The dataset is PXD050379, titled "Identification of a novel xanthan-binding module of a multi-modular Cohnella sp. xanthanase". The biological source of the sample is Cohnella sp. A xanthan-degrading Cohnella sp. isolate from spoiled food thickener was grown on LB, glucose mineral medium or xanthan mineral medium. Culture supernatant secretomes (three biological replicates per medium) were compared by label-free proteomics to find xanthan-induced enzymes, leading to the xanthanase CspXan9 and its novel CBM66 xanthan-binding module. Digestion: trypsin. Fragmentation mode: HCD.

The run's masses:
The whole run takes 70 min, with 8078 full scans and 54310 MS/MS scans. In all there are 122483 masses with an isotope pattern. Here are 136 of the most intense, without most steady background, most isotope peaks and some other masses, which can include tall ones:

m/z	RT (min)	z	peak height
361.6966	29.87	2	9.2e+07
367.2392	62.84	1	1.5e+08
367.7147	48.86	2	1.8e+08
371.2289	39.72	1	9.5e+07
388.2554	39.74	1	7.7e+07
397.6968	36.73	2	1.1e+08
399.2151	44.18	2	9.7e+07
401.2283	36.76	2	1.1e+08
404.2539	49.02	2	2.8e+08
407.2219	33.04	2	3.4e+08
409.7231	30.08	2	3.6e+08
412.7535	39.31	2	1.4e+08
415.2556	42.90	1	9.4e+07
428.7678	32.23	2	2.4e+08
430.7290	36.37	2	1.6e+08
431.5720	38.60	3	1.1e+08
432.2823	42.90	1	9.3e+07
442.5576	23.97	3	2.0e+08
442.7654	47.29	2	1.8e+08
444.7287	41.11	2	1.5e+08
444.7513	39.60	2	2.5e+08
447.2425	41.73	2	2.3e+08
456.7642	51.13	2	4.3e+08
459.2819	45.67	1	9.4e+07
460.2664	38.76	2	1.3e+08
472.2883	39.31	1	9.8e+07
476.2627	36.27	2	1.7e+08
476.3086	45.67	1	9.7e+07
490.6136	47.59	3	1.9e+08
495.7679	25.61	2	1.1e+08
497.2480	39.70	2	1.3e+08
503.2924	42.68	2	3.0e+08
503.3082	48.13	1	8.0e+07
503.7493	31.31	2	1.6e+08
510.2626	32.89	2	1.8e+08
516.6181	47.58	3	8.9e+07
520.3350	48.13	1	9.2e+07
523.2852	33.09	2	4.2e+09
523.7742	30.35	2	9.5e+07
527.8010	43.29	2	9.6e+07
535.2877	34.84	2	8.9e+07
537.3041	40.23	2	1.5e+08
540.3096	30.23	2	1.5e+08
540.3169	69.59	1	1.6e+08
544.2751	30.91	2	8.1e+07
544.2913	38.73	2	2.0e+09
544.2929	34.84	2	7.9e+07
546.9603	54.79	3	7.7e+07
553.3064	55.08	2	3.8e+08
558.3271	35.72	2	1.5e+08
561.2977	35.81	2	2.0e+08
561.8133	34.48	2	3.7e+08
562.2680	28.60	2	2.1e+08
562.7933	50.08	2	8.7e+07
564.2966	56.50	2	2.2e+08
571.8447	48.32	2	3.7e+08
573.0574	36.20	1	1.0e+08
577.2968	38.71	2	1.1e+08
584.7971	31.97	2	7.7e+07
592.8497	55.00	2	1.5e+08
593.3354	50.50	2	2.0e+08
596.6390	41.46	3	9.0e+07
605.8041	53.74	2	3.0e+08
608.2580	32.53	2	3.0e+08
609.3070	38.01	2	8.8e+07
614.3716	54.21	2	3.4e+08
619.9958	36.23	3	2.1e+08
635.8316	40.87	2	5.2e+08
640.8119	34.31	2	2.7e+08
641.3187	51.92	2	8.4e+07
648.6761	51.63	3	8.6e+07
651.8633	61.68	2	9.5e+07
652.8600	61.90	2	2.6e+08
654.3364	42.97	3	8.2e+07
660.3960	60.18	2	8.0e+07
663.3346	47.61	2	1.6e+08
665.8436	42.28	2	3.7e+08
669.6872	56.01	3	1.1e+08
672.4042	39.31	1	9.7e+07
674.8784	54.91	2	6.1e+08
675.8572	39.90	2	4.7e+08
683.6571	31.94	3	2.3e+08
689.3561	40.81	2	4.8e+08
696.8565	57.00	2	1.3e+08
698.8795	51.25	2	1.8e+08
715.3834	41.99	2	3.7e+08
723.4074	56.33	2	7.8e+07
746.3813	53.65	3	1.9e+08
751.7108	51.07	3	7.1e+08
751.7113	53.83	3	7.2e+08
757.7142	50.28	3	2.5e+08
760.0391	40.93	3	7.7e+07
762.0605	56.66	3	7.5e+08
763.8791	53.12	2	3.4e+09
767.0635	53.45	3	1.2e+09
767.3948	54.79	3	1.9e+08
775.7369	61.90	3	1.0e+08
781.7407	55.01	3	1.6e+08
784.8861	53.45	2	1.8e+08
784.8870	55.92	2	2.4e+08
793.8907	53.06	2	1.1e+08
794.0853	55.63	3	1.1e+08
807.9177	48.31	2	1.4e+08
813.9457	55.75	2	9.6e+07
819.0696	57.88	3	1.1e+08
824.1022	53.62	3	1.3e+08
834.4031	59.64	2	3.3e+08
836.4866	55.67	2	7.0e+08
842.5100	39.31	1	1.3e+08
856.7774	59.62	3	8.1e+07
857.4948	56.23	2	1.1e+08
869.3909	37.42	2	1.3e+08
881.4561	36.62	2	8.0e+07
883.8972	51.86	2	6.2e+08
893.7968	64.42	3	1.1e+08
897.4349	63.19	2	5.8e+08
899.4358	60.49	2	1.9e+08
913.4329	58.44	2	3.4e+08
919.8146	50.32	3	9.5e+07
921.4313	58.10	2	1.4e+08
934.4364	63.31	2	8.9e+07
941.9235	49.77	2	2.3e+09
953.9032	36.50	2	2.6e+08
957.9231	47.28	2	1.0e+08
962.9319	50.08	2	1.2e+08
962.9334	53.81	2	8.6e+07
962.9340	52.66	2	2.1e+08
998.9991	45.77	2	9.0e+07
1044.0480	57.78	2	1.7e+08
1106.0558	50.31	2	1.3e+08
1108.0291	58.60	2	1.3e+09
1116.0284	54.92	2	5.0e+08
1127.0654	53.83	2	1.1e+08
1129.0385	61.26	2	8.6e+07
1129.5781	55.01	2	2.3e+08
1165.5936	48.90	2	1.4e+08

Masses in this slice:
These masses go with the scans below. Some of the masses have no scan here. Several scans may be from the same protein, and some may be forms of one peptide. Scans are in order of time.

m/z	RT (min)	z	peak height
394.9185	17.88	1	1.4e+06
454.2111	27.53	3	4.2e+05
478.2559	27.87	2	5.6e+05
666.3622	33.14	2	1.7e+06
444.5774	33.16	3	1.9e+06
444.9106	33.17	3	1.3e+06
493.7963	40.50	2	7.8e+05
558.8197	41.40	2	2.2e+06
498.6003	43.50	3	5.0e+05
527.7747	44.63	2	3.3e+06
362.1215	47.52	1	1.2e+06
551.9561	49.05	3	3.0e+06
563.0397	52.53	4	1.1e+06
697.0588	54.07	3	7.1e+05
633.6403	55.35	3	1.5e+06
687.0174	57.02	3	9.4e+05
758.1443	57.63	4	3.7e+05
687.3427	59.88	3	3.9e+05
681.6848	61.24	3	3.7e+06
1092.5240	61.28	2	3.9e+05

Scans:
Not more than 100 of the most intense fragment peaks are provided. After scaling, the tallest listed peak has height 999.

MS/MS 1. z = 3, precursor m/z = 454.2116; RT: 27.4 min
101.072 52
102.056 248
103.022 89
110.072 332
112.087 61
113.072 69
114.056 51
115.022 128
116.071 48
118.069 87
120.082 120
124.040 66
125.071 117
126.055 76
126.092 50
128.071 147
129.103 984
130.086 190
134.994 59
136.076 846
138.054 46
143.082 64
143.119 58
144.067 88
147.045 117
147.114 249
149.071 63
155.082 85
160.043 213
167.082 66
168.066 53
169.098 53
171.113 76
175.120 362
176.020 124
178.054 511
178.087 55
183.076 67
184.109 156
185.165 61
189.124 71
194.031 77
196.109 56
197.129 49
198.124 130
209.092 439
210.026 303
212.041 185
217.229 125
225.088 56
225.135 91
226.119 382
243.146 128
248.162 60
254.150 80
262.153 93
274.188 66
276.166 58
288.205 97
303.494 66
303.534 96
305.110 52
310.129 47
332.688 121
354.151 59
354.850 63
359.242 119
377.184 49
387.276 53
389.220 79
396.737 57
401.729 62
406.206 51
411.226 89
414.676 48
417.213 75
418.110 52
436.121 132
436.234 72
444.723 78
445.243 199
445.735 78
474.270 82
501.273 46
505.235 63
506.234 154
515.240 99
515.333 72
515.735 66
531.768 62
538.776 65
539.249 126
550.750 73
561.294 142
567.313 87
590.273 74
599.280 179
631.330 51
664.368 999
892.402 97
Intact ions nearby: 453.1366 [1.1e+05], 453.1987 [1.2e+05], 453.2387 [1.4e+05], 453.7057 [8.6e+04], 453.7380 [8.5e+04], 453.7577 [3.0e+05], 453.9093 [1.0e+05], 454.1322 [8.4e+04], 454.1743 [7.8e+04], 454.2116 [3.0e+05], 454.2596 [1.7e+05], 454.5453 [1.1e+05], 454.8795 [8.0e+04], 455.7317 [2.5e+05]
Assignment: YPAHSEDSDALR
Assignment confidence: near certain, 99%
Source protein: 3-phosphoshikimate 1-carboxyvinyltransferase (aroA, A0ABT6TJL7, Cohnella hashimotonis)
Annotation:
immonium E	102.056
immonium H	110.072
immonium R-17	112.087
immonium Y	136.076
y1	175.120
y2	288.205
y3	359.242
y4	474.270
y9-18^2+	506.234
y9^2+	515.240
y10^2+	550.750
y5	561.294
y11-18^2+	590.273
y11^2+	599.280
y8	892.402

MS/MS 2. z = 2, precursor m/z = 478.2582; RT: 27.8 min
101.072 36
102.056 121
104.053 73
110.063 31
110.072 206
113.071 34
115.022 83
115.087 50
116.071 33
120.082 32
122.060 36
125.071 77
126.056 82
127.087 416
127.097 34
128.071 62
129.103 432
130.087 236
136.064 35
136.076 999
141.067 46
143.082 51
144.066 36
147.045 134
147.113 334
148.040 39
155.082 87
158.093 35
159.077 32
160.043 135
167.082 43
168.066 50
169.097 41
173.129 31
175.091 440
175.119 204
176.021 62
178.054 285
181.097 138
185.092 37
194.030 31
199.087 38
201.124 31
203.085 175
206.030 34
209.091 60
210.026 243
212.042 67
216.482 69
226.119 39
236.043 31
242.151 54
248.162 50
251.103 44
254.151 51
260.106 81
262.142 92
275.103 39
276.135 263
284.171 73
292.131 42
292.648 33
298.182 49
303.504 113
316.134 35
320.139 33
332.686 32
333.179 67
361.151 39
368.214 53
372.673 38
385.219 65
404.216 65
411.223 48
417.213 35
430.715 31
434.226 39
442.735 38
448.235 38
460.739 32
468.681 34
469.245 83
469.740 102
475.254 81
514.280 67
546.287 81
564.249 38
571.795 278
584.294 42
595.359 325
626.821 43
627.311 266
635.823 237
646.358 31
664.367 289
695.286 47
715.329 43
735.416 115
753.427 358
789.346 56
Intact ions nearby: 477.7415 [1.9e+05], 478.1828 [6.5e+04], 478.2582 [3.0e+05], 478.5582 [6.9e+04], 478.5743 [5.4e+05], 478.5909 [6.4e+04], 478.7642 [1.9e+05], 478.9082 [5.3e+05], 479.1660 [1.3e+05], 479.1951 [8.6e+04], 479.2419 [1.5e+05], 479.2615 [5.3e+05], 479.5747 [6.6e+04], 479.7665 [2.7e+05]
Assignment: AMGTPLTHK
Assignment confidence: near certain, 99%
Source protein: 3-phosphoshikimate 1-carboxyvinyltransferase (aroA, A0ABT6TJL7, Cohnella hashimotonis)
Annotation:
immonium M	104.053
immonium H	110.072
y1-18	129.103
y1-17	130.087
y1	147.113
a2	175.091
b2	203.085
b3	260.106
y2	284.171
y5^2+	298.182
b4	361.151
y7-18^2+	368.214
y3	385.219
y8-17^2+	434.226
y8^2+	442.735
precursor-18^2+	469.245
precursor-17^2+	469.740
y5	595.359
y7-18	735.416
y7	753.427

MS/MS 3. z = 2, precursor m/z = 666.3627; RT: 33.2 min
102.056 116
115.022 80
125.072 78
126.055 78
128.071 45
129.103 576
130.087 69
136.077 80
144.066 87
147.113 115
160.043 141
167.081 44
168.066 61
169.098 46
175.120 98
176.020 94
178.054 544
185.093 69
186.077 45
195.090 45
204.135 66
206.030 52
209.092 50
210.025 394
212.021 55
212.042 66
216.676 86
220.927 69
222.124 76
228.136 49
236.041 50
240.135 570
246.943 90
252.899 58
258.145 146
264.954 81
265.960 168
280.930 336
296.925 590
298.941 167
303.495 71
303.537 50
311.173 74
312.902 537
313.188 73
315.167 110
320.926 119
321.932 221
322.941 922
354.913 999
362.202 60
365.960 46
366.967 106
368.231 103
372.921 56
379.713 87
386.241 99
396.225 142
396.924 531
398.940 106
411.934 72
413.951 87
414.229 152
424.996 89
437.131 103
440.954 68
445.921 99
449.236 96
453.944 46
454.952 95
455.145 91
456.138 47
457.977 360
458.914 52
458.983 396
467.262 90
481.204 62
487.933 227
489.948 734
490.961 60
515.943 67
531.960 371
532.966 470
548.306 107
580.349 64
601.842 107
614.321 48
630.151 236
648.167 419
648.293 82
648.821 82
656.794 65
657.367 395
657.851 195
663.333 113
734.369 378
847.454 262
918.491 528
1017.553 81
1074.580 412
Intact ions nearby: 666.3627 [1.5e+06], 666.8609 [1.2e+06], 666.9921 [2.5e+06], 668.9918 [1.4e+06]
Assignment: EKGVAIADVSGTGK
Assignment confidence: near certain, 99%
Source protein: Dihydrolipoamide acetyltransferase component of pyruvate dehydrogenase complex (KB449_11990, A0ABT6TGI3, Cohnella hashimotonis)
Annotation:
a1	102.056
y1-18	129.103
y1-17	130.087
y1	147.113
y2	204.135
int(GVA)	228.136
b2-18	240.135
b2	258.145
b3	315.167
y4	362.202
b4-18	396.225
y5	449.236
b5-18	467.262
y6	548.306
b6-18	580.349
y13^2+	601.842
precursor-17^2+	657.851
y7	663.333
y8	734.369
y9	847.454
y10	918.491
y11	1017.553
y12	1074.580

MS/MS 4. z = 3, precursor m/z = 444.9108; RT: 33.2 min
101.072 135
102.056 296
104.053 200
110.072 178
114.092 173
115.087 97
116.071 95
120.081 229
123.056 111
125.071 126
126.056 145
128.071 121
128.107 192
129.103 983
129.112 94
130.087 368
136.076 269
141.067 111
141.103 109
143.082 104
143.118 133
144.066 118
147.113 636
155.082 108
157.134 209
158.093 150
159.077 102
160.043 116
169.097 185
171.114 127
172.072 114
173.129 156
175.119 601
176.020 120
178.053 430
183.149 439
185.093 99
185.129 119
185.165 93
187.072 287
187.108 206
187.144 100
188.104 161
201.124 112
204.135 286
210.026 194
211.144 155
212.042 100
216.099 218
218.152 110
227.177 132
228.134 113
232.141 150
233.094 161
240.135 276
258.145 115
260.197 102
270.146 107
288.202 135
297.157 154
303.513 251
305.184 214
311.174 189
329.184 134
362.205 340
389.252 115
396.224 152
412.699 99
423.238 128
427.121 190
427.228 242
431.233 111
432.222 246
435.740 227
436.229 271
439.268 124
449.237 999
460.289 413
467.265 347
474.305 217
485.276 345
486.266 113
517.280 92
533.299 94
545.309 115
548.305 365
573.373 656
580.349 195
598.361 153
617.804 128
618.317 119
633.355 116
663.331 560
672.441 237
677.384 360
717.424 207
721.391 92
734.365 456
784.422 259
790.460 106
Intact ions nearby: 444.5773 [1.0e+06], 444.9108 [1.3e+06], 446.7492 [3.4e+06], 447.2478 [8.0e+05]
Assignment: EKGVAIADVSGTGK isolated at M+1
Assignment confidence: near certain, 99%
Source protein: Dihydrolipoamide acetyltransferase component of pyruvate dehydrogenase complex (KB449_11990, A0ABT6TGI3, Cohnella hashimotonis)
Annotation:
a1	102.056
y1-18	129.103
y1-17	130.087
y1	147.113
y2-17	187.108
y2	204.135
int(GTG)	216.099
int(GVA)	228.134
b2-18	240.135
b2	258.145
b3-18	297.157
y3	305.184
y4	362.205
b4-18	396.224
y5	449.237
b5-18	467.265
b5	485.276
y6	548.305
b6-18	580.349
b6	598.361
y7	663.331
y8	734.365
b8	784.422

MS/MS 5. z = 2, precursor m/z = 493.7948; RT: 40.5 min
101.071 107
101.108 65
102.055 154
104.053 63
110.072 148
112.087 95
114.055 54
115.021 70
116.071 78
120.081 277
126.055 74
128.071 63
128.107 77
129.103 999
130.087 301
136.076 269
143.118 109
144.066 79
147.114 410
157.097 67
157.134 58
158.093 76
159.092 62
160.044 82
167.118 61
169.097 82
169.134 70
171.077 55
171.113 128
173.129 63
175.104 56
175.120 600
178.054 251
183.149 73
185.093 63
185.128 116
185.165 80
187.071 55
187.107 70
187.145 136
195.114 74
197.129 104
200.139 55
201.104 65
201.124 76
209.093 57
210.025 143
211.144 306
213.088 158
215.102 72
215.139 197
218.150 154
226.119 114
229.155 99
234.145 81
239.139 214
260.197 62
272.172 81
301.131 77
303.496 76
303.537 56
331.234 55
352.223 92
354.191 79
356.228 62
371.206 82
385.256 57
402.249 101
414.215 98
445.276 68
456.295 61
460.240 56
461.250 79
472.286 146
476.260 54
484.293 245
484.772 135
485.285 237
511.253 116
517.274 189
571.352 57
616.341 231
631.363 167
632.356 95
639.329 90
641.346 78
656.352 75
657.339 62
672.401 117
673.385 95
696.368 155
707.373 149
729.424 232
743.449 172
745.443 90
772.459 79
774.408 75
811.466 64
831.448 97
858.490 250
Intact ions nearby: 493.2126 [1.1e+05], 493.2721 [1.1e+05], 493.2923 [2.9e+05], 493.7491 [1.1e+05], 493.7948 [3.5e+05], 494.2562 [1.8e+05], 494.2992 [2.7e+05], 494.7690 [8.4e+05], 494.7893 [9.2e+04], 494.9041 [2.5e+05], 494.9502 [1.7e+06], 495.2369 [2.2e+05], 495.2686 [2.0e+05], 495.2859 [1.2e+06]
Assignment: KNIWNIAK
Assignment confidence: near certain, 99%
Source protein: Dihydrolipoamide acetyltransferase component of pyruvate dehydrogenase complex (KB449_11990, A0ABT6TGI3, Cohnella hashimotonis)
Annotation:
a1	101.108
y1-18	129.103
y1-17	130.087
y1	147.114
immonium W	159.092
y2-18	200.139
y2-17	201.124
y2	218.150
b2-17	226.119
y3	331.234
b3	356.228
y4	445.276
precursor-17^2+	485.285
y5	631.363
b5-17	639.329
b5	656.352
y7	858.490

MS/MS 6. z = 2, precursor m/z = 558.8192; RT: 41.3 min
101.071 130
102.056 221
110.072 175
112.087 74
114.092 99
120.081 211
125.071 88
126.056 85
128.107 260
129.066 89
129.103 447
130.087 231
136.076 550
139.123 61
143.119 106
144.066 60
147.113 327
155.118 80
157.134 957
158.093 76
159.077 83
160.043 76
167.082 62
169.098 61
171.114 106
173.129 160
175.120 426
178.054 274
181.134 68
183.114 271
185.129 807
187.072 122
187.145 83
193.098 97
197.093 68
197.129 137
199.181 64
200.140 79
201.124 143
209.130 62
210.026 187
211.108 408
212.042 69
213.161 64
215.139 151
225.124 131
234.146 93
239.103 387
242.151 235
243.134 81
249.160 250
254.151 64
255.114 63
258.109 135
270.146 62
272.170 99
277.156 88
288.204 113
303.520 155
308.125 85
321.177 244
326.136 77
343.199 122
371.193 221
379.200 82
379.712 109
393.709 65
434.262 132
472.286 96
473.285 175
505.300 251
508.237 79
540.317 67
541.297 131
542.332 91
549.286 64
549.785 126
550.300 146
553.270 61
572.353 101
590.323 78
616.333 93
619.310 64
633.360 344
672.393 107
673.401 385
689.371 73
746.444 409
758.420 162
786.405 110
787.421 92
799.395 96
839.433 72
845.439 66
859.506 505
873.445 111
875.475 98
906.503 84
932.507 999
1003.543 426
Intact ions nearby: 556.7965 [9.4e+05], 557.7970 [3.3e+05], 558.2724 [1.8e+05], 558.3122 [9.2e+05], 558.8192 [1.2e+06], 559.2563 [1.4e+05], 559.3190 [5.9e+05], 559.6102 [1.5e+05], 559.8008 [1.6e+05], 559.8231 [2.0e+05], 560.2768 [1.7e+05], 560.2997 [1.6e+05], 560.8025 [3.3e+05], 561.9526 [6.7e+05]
Assignment: LAGEIQALSSK
Assignment confidence: near certain, 99%
Source protein: 3-phosphoshikimate 1-carboxyvinyltransferase (aroA, A0ABT6TJL7, Cohnella hashimotonis)
Annotation:
immonium Q	101.071
immonium E	102.056
y1-18	129.103
y1-17	130.087
y1	147.113
a2	157.134
b2	185.129
y2	234.146
b3	242.151
int(AGE)	258.109
y3	321.177
a4	343.199
b4	371.193
y4	434.262
y5	505.300
precursor-17^2+	550.300
y6-17	616.333
y6	633.360
y7	746.444
y9	932.507
y10	1003.543

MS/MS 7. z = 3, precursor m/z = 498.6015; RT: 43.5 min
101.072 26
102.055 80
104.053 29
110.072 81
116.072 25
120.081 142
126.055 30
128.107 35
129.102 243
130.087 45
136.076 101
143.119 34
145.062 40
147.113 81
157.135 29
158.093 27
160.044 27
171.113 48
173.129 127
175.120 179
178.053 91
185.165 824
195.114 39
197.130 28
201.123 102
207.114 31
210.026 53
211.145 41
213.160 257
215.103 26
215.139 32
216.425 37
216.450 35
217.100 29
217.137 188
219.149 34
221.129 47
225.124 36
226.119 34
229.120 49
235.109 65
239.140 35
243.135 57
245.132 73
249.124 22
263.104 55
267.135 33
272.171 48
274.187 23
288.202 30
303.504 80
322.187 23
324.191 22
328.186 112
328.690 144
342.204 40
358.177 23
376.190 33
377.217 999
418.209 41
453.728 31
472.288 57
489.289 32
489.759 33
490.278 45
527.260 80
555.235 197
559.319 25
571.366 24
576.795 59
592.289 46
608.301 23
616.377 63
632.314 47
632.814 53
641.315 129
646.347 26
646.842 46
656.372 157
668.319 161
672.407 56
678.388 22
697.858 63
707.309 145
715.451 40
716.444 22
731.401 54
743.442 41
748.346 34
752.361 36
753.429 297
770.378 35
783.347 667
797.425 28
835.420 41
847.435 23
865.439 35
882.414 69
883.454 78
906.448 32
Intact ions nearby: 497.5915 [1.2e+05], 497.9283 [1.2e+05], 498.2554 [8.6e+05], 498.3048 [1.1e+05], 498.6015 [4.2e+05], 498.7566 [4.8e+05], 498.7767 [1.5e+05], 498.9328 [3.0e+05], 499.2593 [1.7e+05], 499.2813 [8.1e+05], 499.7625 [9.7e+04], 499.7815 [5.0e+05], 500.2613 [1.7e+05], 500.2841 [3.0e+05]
Assignment: unassigned

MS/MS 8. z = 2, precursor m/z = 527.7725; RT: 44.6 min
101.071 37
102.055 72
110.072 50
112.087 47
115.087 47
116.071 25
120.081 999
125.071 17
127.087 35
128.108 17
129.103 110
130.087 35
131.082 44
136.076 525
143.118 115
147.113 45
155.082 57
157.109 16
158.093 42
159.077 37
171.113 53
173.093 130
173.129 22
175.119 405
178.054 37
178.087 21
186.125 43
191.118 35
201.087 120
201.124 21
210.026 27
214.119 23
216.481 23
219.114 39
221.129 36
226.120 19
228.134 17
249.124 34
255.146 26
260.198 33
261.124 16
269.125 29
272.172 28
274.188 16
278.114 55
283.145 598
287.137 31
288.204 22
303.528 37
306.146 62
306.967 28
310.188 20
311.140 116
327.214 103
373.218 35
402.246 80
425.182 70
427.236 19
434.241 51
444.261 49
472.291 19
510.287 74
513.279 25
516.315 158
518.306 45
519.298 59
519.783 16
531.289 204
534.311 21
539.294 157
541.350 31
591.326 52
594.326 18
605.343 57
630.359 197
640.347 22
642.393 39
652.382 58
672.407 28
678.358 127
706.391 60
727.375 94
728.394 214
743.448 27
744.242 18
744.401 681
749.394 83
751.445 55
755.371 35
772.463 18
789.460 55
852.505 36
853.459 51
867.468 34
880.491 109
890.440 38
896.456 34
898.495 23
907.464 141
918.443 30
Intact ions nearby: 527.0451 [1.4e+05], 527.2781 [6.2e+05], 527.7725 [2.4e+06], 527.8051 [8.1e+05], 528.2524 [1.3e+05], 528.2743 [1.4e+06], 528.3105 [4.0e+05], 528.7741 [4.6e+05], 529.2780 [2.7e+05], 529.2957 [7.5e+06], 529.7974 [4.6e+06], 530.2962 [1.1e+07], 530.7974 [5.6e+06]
Assignment: FYNVENLR
Assignment confidence: near certain, 99%
Source protein: 3-phosphoshikimate 1-carboxyvinyltransferase (aroA, A0ABT6TJL7, Cohnella hashimotonis)
Annotation:
immonium E	102.055
immonium R-17	112.087
immonium F	120.081
immonium Y	136.076
y1-18	157.109
y1-17	158.093
y1	175.119
int(NV-28)	186.125
int(NV)	214.119
int(NL)	228.134
int(YN)	278.114
a2	283.145
y2	288.204
b2	311.140
y3	402.246
b3	425.182
y4-18	513.279
y4	531.289
y5	630.359
y6-17	727.375
y6	744.401
y7-17	890.440
y7	907.464
Another precursor seems to contribute: AEFTAM(ox)LVR, charge 2, m/z 527.28; its peaks: b2 201.087, y2 274.188, y4 534.311, y5 605.343, y6 706.391, y7 853.459

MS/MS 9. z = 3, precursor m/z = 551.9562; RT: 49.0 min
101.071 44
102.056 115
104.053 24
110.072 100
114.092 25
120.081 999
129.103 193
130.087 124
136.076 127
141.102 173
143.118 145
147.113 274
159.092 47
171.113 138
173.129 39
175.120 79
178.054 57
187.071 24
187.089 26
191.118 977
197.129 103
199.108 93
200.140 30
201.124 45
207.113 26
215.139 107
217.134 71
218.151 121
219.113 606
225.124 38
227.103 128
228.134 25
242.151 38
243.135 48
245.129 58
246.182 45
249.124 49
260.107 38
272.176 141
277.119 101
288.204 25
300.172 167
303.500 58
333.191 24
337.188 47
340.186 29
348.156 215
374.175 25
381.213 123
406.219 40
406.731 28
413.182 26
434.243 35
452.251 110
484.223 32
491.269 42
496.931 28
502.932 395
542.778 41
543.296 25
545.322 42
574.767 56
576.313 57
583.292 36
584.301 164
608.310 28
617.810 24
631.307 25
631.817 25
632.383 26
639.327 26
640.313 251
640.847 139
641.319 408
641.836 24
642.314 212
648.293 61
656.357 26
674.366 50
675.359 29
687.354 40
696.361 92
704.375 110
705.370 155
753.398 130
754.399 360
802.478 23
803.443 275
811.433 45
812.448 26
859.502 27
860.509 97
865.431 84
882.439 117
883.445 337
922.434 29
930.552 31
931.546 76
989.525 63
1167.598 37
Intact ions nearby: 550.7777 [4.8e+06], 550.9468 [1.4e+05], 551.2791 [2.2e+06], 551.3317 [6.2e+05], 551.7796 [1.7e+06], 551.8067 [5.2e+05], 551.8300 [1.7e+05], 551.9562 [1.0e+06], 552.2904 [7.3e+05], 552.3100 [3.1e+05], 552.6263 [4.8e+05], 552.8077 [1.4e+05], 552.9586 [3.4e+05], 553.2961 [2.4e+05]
Assignment: FPELGEGLHEGEIVK
Assignment confidence: near certain, 99%
Source protein: Dihydrolipoamide acetyltransferase component of pyruvate dehydrogenase complex (KB449_11990, A0ABT6TGI3, Cohnella hashimotonis)
Annotation:
immonium E	102.056
immonium H	110.072
immonium F	120.081
y1-18	129.103
y1-17	130.087
y1	147.113
a2	217.134
b2	245.129
y2	246.182
int(PEL)	340.186
b3	374.175
y7^2+	406.219
y9^2+	491.269
y14^3+	502.932
y5	545.322
b11-18^2+	574.767
y11^2+	584.301
y12^2+	640.847
b12^2+	648.293
y6-18	656.357
y6	674.366
y13-18^2+	696.361
y13^2+	705.370
y7	811.433
y11	1167.598
Another precursor seems to contribute: AFEIGMAYAK, charge 2, m/z 550.78; its peaks: y2 218.151, b2 219.113, b3 348.156, y3 381.213, y4 452.251, y5 583.292, y6 640.313, y7 753.398, y8 882.439

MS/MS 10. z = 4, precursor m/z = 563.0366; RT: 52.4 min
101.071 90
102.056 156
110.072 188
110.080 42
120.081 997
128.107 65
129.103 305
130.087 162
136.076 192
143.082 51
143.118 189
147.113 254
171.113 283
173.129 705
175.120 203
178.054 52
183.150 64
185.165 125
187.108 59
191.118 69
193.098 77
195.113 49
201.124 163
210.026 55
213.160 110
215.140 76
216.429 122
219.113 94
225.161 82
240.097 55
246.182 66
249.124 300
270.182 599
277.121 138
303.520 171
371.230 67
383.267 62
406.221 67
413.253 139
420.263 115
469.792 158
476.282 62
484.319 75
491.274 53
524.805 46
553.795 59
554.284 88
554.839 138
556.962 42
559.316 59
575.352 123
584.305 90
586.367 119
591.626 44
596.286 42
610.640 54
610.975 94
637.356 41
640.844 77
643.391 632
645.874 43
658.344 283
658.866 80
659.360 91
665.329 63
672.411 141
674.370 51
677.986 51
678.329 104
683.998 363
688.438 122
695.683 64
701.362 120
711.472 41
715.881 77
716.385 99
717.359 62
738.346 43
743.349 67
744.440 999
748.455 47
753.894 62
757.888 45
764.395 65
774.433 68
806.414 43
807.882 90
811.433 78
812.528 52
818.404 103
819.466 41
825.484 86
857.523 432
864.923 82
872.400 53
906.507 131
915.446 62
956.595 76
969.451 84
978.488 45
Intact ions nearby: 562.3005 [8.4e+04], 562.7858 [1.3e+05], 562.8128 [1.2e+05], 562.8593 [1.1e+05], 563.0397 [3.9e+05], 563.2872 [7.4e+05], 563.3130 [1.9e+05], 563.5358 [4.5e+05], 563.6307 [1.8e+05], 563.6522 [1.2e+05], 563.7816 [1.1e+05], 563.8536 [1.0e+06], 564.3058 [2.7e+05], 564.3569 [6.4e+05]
Relative to scan 9, the neutral mass is about 595.27 Da heavier. The peaks in common include scan 9's y1, y2, y6, y7, y7^2+, y9^2+, y11^2+ and y12^2+. Moved by the same mass, divided by the ion's charge: scan 9's b3 to 969.451 (b7 here), y14^3+ to 701.362 (y18^3+ here).
Assignment: FEYRFPELGEGLHEGEIVK
Assignment confidence: near certain, 99%
Source protein: Dihydrolipoamide acetyltransferase component of pyruvate dehydrogenase complex (KB449_11990, A0ABT6TGI3, Cohnella hashimotonis)
Annotation:
immonium E	102.056
immonium H	110.072
immonium F	120.081
y1-18	129.103
y1-17	130.087
immonium Y	136.076
y1	147.113
y2	246.182
a2	249.124
b2	277.121
y7^2+	406.221
y9^2+	491.274
y11^2+	584.305
b4	596.286
y12^2+	640.844
y17^3+	658.344
y6	674.370
y18^3+	701.362
b5	743.349
y14^2+	753.894
y7	811.433
y8-18	906.507
b7	969.451
Another precursor seems to contribute: GIVLTGGGALLR, charge 2, m/z 563.85; its peaks: b2 171.113, y1 175.120, b3 270.182, b4 383.267, b5 484.319, y6 586.367, y7 643.391, y8 744.440, y9 857.523, y10 956.595

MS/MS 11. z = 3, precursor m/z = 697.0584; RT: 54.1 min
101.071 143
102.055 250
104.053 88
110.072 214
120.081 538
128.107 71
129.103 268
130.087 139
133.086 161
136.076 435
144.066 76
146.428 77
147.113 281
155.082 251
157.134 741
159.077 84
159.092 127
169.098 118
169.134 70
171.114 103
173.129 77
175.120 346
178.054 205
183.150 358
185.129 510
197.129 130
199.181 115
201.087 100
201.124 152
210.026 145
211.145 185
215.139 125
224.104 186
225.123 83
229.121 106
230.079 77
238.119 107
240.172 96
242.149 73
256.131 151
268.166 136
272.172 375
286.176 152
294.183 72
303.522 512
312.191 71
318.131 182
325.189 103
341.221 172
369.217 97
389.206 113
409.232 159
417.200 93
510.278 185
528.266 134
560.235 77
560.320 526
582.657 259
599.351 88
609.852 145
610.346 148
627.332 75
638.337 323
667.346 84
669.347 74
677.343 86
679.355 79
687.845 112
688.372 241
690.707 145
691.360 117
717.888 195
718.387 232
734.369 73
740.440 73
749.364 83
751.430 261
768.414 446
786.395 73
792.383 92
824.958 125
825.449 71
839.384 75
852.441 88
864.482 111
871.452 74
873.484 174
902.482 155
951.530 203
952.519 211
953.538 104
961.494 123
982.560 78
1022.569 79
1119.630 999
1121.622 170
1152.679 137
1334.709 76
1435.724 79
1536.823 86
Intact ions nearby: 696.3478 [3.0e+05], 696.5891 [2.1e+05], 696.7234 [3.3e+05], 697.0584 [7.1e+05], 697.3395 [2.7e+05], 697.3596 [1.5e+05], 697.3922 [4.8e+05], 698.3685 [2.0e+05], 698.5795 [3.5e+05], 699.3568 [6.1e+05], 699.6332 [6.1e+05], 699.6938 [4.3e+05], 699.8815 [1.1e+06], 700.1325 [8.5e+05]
Assignment: ALTGPITTDVPASLLQTHPR isolated at M+1
Assignment confidence: near certain, 99%
Source protein: Glucosamine-6-phosphate deaminase (nagB, A0ABT6TL97, Cohnella hashimotonis)
Annotation:
immonium Q	101.071
immonium H	110.072
a2	157.134
y1	175.120
b2	185.129
int(TGP-18)	238.119
int(TGP)	256.131
b3-18	268.166
y2	272.172
b3	286.176
int(PIT-18)	294.183
int(PIT)	312.191
int(TTD)	318.131
b4-18	325.189
int(LTGP)	369.217
y3	409.232
int(TTDV)	417.200
y4	510.278
int(PITTD)	528.266
y10^2+	560.320
y11^2+	609.852
int(PITTDV)	627.332
y5	638.337
y13^2+	717.888
y13^2+ M+1	718.387
y6	751.430
y14^2+	768.414
y15^2+	824.958
b9-18	852.441
y16-18^2+	864.482
y16^2+	873.484
y8	951.530
y18^2+	952.519
y9	1022.569
y10	1119.630

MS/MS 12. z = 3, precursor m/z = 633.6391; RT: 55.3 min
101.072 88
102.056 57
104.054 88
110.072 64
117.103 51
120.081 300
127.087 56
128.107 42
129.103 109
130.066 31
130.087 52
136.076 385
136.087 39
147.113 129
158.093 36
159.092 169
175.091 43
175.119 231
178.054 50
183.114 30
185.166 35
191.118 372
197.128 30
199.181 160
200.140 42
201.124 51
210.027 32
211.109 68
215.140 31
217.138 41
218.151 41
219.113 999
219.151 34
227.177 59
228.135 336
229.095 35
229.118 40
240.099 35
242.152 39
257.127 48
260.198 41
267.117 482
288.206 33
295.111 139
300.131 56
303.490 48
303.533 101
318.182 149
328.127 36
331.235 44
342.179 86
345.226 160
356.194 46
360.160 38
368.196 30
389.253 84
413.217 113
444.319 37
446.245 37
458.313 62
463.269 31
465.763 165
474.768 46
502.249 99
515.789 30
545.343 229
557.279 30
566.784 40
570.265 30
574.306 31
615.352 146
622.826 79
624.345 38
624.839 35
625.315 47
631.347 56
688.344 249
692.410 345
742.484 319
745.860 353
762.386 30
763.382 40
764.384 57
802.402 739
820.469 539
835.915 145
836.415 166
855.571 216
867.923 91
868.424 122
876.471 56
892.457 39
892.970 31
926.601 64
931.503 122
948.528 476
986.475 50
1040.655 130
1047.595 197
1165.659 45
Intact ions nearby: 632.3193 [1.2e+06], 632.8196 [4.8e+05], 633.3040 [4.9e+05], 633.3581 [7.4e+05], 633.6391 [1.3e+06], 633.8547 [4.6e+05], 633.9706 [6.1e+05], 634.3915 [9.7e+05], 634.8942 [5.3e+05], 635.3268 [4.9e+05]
Assignment: YMLDMIQPMRDDLTR isolated at M+1
Assignment confidence: near certain, 99%
Source protein: Putative YphP/YqiW family bacilliredoxin (DFP98_12650, A0A3D9INM5, Cohnella phaseoli)
Annotation:
immonium Q	101.072
immonium M	104.054
immonium Y	136.076
y1-17	158.093
y1	175.119
a2	267.117
b2	295.111
int(MLD)	360.160
y3	389.253
y8^2+	502.249
y9-18^2+	557.279
y10^2+	622.826
y11^2+	688.344
y12^2+	745.860
y13^2+	802.402
y14^2+	867.923
y14^2+ M+1	868.424
y8-17	986.475

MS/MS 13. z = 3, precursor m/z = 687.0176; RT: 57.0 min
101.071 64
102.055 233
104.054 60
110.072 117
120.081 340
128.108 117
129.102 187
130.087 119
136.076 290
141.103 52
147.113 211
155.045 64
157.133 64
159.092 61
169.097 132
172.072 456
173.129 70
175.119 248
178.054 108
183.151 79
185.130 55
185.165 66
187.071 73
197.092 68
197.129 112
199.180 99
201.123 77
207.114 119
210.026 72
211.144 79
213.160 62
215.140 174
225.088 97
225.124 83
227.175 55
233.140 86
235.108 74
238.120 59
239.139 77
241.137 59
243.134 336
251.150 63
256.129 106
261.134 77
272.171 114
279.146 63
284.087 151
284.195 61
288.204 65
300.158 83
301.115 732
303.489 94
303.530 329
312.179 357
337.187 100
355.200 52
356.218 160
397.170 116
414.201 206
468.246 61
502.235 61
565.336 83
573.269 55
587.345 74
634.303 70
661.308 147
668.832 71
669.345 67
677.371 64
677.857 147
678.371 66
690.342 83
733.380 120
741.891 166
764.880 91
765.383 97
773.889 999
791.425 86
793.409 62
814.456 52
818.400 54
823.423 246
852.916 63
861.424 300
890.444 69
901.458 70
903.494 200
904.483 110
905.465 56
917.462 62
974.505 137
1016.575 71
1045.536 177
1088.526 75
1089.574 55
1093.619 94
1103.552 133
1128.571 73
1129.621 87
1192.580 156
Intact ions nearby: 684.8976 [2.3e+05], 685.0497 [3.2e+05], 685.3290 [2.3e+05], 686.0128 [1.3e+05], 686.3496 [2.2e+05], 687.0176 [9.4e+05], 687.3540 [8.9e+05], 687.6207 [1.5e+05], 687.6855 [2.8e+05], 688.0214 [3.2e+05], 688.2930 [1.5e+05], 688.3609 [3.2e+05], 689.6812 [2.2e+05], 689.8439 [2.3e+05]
Assignment: NGEIVPASVM(ox)ALSLSFDHR
Assignment confidence: near certain, 99%
Source protein: Dihydrolipoamide acetyltransferase component of pyruvate dehydrogenase complex (KB449_11990, A0ABT6TGI3, Cohnella hashimotonis)
Annotation:
immonium E	102.055
immonium M	104.054
immonium H	110.072
immonium F	120.081
int(PA-28)	141.103
b2-17	155.045
int(AL-28)	157.133
int(PA)	169.097
b2	172.072
int(LS-28)	173.129
y1	175.119
int(AL)	185.130
int(IV-28)	185.165
int(GE)	187.071
int(VP)	197.129
int(LS)	201.123
int(SF-28)	207.114
int(IV)	213.160
int(EI-28)	215.140
int(EI-18)	225.124
int(SF)	235.108
int(PAS-18)	238.120
int(EI)	243.134
int(PAS)	256.129
b3-17	284.087
int(GEI)	300.158
b3	301.115
y2	312.179
int(VPAS)	355.200
b4-17	397.170
b4	414.201
int(PASVM(ox))	502.235
int(PASVM(ox)A)	573.269
y5	661.308
y14-64^2+	741.891
y14-18^2+	764.880
y14-17^2+	765.383
y14^2+	773.889
y15-64^2+	791.425
y15^2+	823.423
y7	861.424
y8	974.505
y9	1045.536
y10	1192.580

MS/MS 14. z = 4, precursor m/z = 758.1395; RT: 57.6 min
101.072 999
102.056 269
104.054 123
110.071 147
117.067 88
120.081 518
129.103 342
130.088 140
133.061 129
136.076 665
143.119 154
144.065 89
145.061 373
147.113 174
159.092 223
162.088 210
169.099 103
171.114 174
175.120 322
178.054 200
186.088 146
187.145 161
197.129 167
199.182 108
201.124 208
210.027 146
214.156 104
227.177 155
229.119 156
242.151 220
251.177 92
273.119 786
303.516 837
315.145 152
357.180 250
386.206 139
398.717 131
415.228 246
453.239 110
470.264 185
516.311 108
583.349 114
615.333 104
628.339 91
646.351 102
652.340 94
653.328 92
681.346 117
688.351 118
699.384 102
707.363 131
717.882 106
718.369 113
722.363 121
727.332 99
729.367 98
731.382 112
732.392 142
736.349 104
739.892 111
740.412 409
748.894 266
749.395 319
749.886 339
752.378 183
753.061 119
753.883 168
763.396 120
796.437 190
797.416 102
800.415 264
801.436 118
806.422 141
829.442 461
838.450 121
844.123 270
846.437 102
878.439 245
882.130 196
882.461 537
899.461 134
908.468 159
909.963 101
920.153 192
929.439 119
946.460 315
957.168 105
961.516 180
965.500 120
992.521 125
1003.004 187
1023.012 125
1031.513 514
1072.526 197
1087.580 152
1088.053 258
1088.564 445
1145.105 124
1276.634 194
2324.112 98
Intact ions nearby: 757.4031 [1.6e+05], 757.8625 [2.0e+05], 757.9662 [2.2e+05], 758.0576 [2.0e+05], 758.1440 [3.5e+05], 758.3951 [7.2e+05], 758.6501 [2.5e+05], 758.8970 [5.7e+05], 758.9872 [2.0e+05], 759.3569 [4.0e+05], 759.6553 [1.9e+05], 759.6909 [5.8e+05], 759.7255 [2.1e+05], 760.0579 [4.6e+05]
Assignment: none found

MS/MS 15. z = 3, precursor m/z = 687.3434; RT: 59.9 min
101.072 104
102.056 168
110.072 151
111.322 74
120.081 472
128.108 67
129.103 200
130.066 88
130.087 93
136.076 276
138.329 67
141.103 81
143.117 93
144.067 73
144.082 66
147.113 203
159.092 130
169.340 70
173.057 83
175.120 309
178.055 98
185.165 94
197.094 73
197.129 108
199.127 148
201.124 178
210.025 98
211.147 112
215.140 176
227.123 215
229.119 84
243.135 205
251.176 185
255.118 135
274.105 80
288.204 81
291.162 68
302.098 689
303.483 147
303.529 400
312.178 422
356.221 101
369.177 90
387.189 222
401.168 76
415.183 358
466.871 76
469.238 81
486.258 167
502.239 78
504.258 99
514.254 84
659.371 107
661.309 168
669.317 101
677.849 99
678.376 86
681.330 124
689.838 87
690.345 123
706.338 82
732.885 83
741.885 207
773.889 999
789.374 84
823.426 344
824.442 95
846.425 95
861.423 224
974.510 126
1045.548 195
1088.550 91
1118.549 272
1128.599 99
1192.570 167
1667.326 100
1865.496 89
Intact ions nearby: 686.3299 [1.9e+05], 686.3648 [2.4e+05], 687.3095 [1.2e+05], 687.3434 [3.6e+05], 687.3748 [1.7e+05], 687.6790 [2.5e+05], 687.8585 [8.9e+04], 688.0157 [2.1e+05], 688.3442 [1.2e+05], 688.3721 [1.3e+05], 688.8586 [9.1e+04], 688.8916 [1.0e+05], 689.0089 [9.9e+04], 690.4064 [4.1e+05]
Against scan 13, the neutral mass is about 0.98 Da heavier. The peaks in common include that scan's y2, y5, y7, y8, y9, y10, y14^2+ and y15^2+. Shifted by that mass: that scan's b3 to 302.098, b4 to 415.183.
Assignment: N(deam)GEIVPASVM(ox)ALSLSFDHR
Assignment confidence: very likely, 95%
Source protein: Dihydrolipoamide acetyltransferase component of pyruvate dehydrogenase complex (KB449_11990, A0ABT6TGI3, Cohnella hashimotonis)
Annotation:
immonium E	102.056
immonium H	110.072
immonium F	120.081
b2	173.057
y1	175.120
int(VP)	197.129
int(LS)	201.124
int(EI-28)	215.140
int(EI)	243.135
a3	274.105
b3	302.098
y2	312.178
a4	387.189
b4	415.183
a5	486.258
b5	514.254
y5	661.309
precursor-18^3+	681.330
y12^2+	689.838
y12^2+ M+1	690.345
y14^2+	773.889
y15^2+	823.426
y7	861.423
y8	974.510
y9	1045.548
y10	1192.570

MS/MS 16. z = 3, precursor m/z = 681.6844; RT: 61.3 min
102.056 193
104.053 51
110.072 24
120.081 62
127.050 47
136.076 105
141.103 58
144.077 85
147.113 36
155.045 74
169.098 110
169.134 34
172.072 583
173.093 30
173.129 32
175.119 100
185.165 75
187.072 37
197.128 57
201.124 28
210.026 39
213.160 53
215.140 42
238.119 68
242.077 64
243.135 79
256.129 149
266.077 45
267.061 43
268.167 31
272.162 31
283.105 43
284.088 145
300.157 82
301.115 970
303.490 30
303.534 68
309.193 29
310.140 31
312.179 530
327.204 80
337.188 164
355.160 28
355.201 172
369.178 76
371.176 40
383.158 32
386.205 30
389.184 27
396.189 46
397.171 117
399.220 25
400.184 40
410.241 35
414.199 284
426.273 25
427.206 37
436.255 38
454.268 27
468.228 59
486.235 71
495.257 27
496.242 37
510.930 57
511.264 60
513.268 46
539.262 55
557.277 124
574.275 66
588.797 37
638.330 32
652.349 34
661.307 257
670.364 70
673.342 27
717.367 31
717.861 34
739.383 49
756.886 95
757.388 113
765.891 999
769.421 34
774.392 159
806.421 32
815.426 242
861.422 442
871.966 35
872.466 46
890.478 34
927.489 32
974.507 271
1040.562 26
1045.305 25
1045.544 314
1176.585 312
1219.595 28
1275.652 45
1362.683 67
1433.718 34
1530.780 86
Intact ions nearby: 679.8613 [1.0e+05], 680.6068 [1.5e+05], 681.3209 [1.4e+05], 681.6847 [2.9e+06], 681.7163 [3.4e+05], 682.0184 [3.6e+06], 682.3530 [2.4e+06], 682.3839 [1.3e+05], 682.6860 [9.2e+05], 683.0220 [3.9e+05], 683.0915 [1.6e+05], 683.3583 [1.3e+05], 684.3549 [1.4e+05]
Relative to scan 13, this peptide measures about 16.00 Da lighter. The peaks in common include scan 13's b3, b4, y1, y2, y5, y7, y8 and y9. Moved by the same mass, divided by the ion's charge: that scan's y10 to 1176.585, y14^2+ to 765.891, y15^2+ to 815.426.
Assignment: NGEIVPASVMALSLSFDHR
Assignment confidence: near certain, 99%
Source protein: Dihydrolipoamide acetyltransferase component of pyruvate dehydrogenase complex (KB449_11990, A0ABT6TGI3, Cohnella hashimotonis)
Annotation:
immonium E	102.056
immonium M	104.053
immonium H	110.072
immonium F	120.081
int(PA-28)	141.103
a2	144.077
b2-17	155.045
int(PA)	169.098
int(VP-28)	169.134
b2	172.072
int(LS-28)	173.129
y1	175.119
int(IV-28)	185.165
int(GE)	187.072
int(VP)	197.128
int(LS)	201.124
int(IV)	213.160
int(EI-28)	215.140
int(PAS-18)	238.119
int(EI)	243.135
int(PAS)	256.129
int(VPA)	268.167
int(ALS)	272.162
b3-18	283.105
b3-17	284.088
int(GEI)	300.157
b3	301.115
y2	312.179
int(VPAS)	355.201
a4	386.205
int(ASVM)	389.184
b4-18	396.189
b4-17	397.171
b4	414.199
y3	427.206
int(PASVM)	486.235
b5-18	495.257
b5-17	496.242
b5	513.268
int(PASVMA)	557.277
y4	574.275
y10^2+	588.797
y11^2+	638.330
y5	661.307
y13^2+	717.367
y14-18^2+	756.886
y14-18^2+ M+1	757.388
y14^2+	765.891
y6	774.392
y15-18^2+	806.421
y15^2+	815.426
y7	861.422
y16^2+	871.966
y16^2+ M+1	872.466
y17-18^2+	927.489
y8	974.507
y9	1045.544
y10	1176.585
y11	1275.652
y12	1362.683
y13	1433.718
y14	1530.780

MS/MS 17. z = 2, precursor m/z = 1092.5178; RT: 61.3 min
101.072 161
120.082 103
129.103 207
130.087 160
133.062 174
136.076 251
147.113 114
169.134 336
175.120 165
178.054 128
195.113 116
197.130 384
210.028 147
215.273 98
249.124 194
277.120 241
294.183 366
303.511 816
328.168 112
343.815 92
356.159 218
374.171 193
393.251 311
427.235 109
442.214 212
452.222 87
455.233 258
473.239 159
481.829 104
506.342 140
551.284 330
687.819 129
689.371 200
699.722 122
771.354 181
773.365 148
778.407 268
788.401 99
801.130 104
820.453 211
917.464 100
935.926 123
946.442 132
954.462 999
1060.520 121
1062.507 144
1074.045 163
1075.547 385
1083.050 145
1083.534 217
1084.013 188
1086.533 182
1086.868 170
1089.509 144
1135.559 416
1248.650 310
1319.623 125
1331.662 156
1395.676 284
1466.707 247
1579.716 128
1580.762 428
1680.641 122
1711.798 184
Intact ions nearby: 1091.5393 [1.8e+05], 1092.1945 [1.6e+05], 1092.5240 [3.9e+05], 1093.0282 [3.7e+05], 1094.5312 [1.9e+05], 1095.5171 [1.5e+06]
Assignment: EFPVMNAM(ox)IDEAANEIVFK
Assignment confidence: very likely, 90%
Source protein: Dihydrolipoamide acetyltransferase component of pyruvate dehydrogenase complex (KB449_11990, A0ABT6TGI3, Cohnella hashimotonis)
Annotation:
immonium F	120.082
y1-18	129.103
y1-17	130.087
y1	147.113
int(PV-28)	169.134
int(PV)	197.130
a2	249.124
b2	277.120
y2	294.183
int(PVM)	328.168
b3-18	356.159
b3	374.171
y3	393.251
int(PVMN)	442.214
b4-18	455.233
b4	473.239
y4	506.342
b7-18	771.354
y7	820.453
y17^2+	954.462
precursor-64^2+	1060.520
precursor-18^2+	1083.534
precursor-17^2+	1084.013
y10	1135.559
y11	1248.650
y12	1395.676
y13	1466.707
y14	1580.762
y15	1711.798

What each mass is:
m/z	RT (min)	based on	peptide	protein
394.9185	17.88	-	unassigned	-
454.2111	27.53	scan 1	YPAHSEDSDALR	aroA
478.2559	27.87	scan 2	AMGTPLTHK	aroA
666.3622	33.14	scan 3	EKGVAIADVSGTGK	Dihydrolipoamide acetyltransferase component of pyruvate dehydrogenase complex (A0ABT6TGI3)
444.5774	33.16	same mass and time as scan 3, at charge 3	EKGVAIADVSGTGK	Dihydrolipoamide acetyltransferase component of pyruvate dehydrogenase complex (A0ABT6TGI3)
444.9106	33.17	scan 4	EKGVAIADVSGTGK isolated at M+1	Dihydrolipoamide acetyltransferase component of pyruvate dehydrogenase complex (A0ABT6TGI3)
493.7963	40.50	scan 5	KNIWNIAK	Dihydrolipoamide acetyltransferase component of pyruvate dehydrogenase complex (A0ABT6TGI3)
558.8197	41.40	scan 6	LAGEIQALSSK	aroA
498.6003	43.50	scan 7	unassigned	-
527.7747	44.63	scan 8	FYNVENLR	aroA
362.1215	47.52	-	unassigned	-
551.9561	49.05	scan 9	FPELGEGLHEGEIVK	Dihydrolipoamide acetyltransferase component of pyruvate dehydrogenase complex (A0ABT6TGI3)
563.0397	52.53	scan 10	FEYRFPELGEGLHEGEIVK	Dihydrolipoamide acetyltransferase component of pyruvate dehydrogenase complex (A0ABT6TGI3)
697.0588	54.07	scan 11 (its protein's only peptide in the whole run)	ALTGPITTDVPASLLQTHPR isolated at M+1	nagB (rests on one peptide)
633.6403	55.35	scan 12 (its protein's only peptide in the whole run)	YMLDMIQPMRDDLTR isolated at M+1	Putative YphP/YqiW family bacilliredoxin (A0A3D9INM5) (rests on one peptide)
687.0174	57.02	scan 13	NGEIVPASVM(ox)ALSLSFDHR	Dihydrolipoamide acetyltransferase component of pyruvate dehydrogenase complex (A0ABT6TGI3)
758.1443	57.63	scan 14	unassigned	-
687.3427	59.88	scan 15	N(deam)GEIVPASVM(ox)ALSLSFDHR	Dihydrolipoamide acetyltransferase component of pyruvate dehydrogenase complex (A0ABT6TGI3)
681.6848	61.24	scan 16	NGEIVPASVMALSLSFDHR	Dihydrolipoamide acetyltransferase component of pyruvate dehydrogenase complex (A0ABT6TGI3)
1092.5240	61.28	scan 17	EFPVMNAM(ox)IDEAANEIVFK	Dihydrolipoamide acetyltransferase component of pyruvate dehydrogenase complex (A0ABT6TGI3)

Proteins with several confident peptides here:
- Scans 1, 2, 6 and 8: 4 peptides of 3-phosphoshikimate 1-carboxyvinyltransferase (aroA, A0ABT6TJL7, Cohnella hashimotonis). These scans cover residues 11-21, 42-53, 278-286 and 328-335 of its 431 residues.
- Scans 3, 4, 5, 9, 10, 13, 15, 16 and 17: 6 peptides of Dihydrolipoamide acetyltransferase component of pyruvate dehydrogenase complex (KB449_11990, A0ABT6TGI3, Cohnella hashimotonis). These scans cover residues 4-22, 158-171, 292-310, 336-343 and 405-423 of its 451 residues.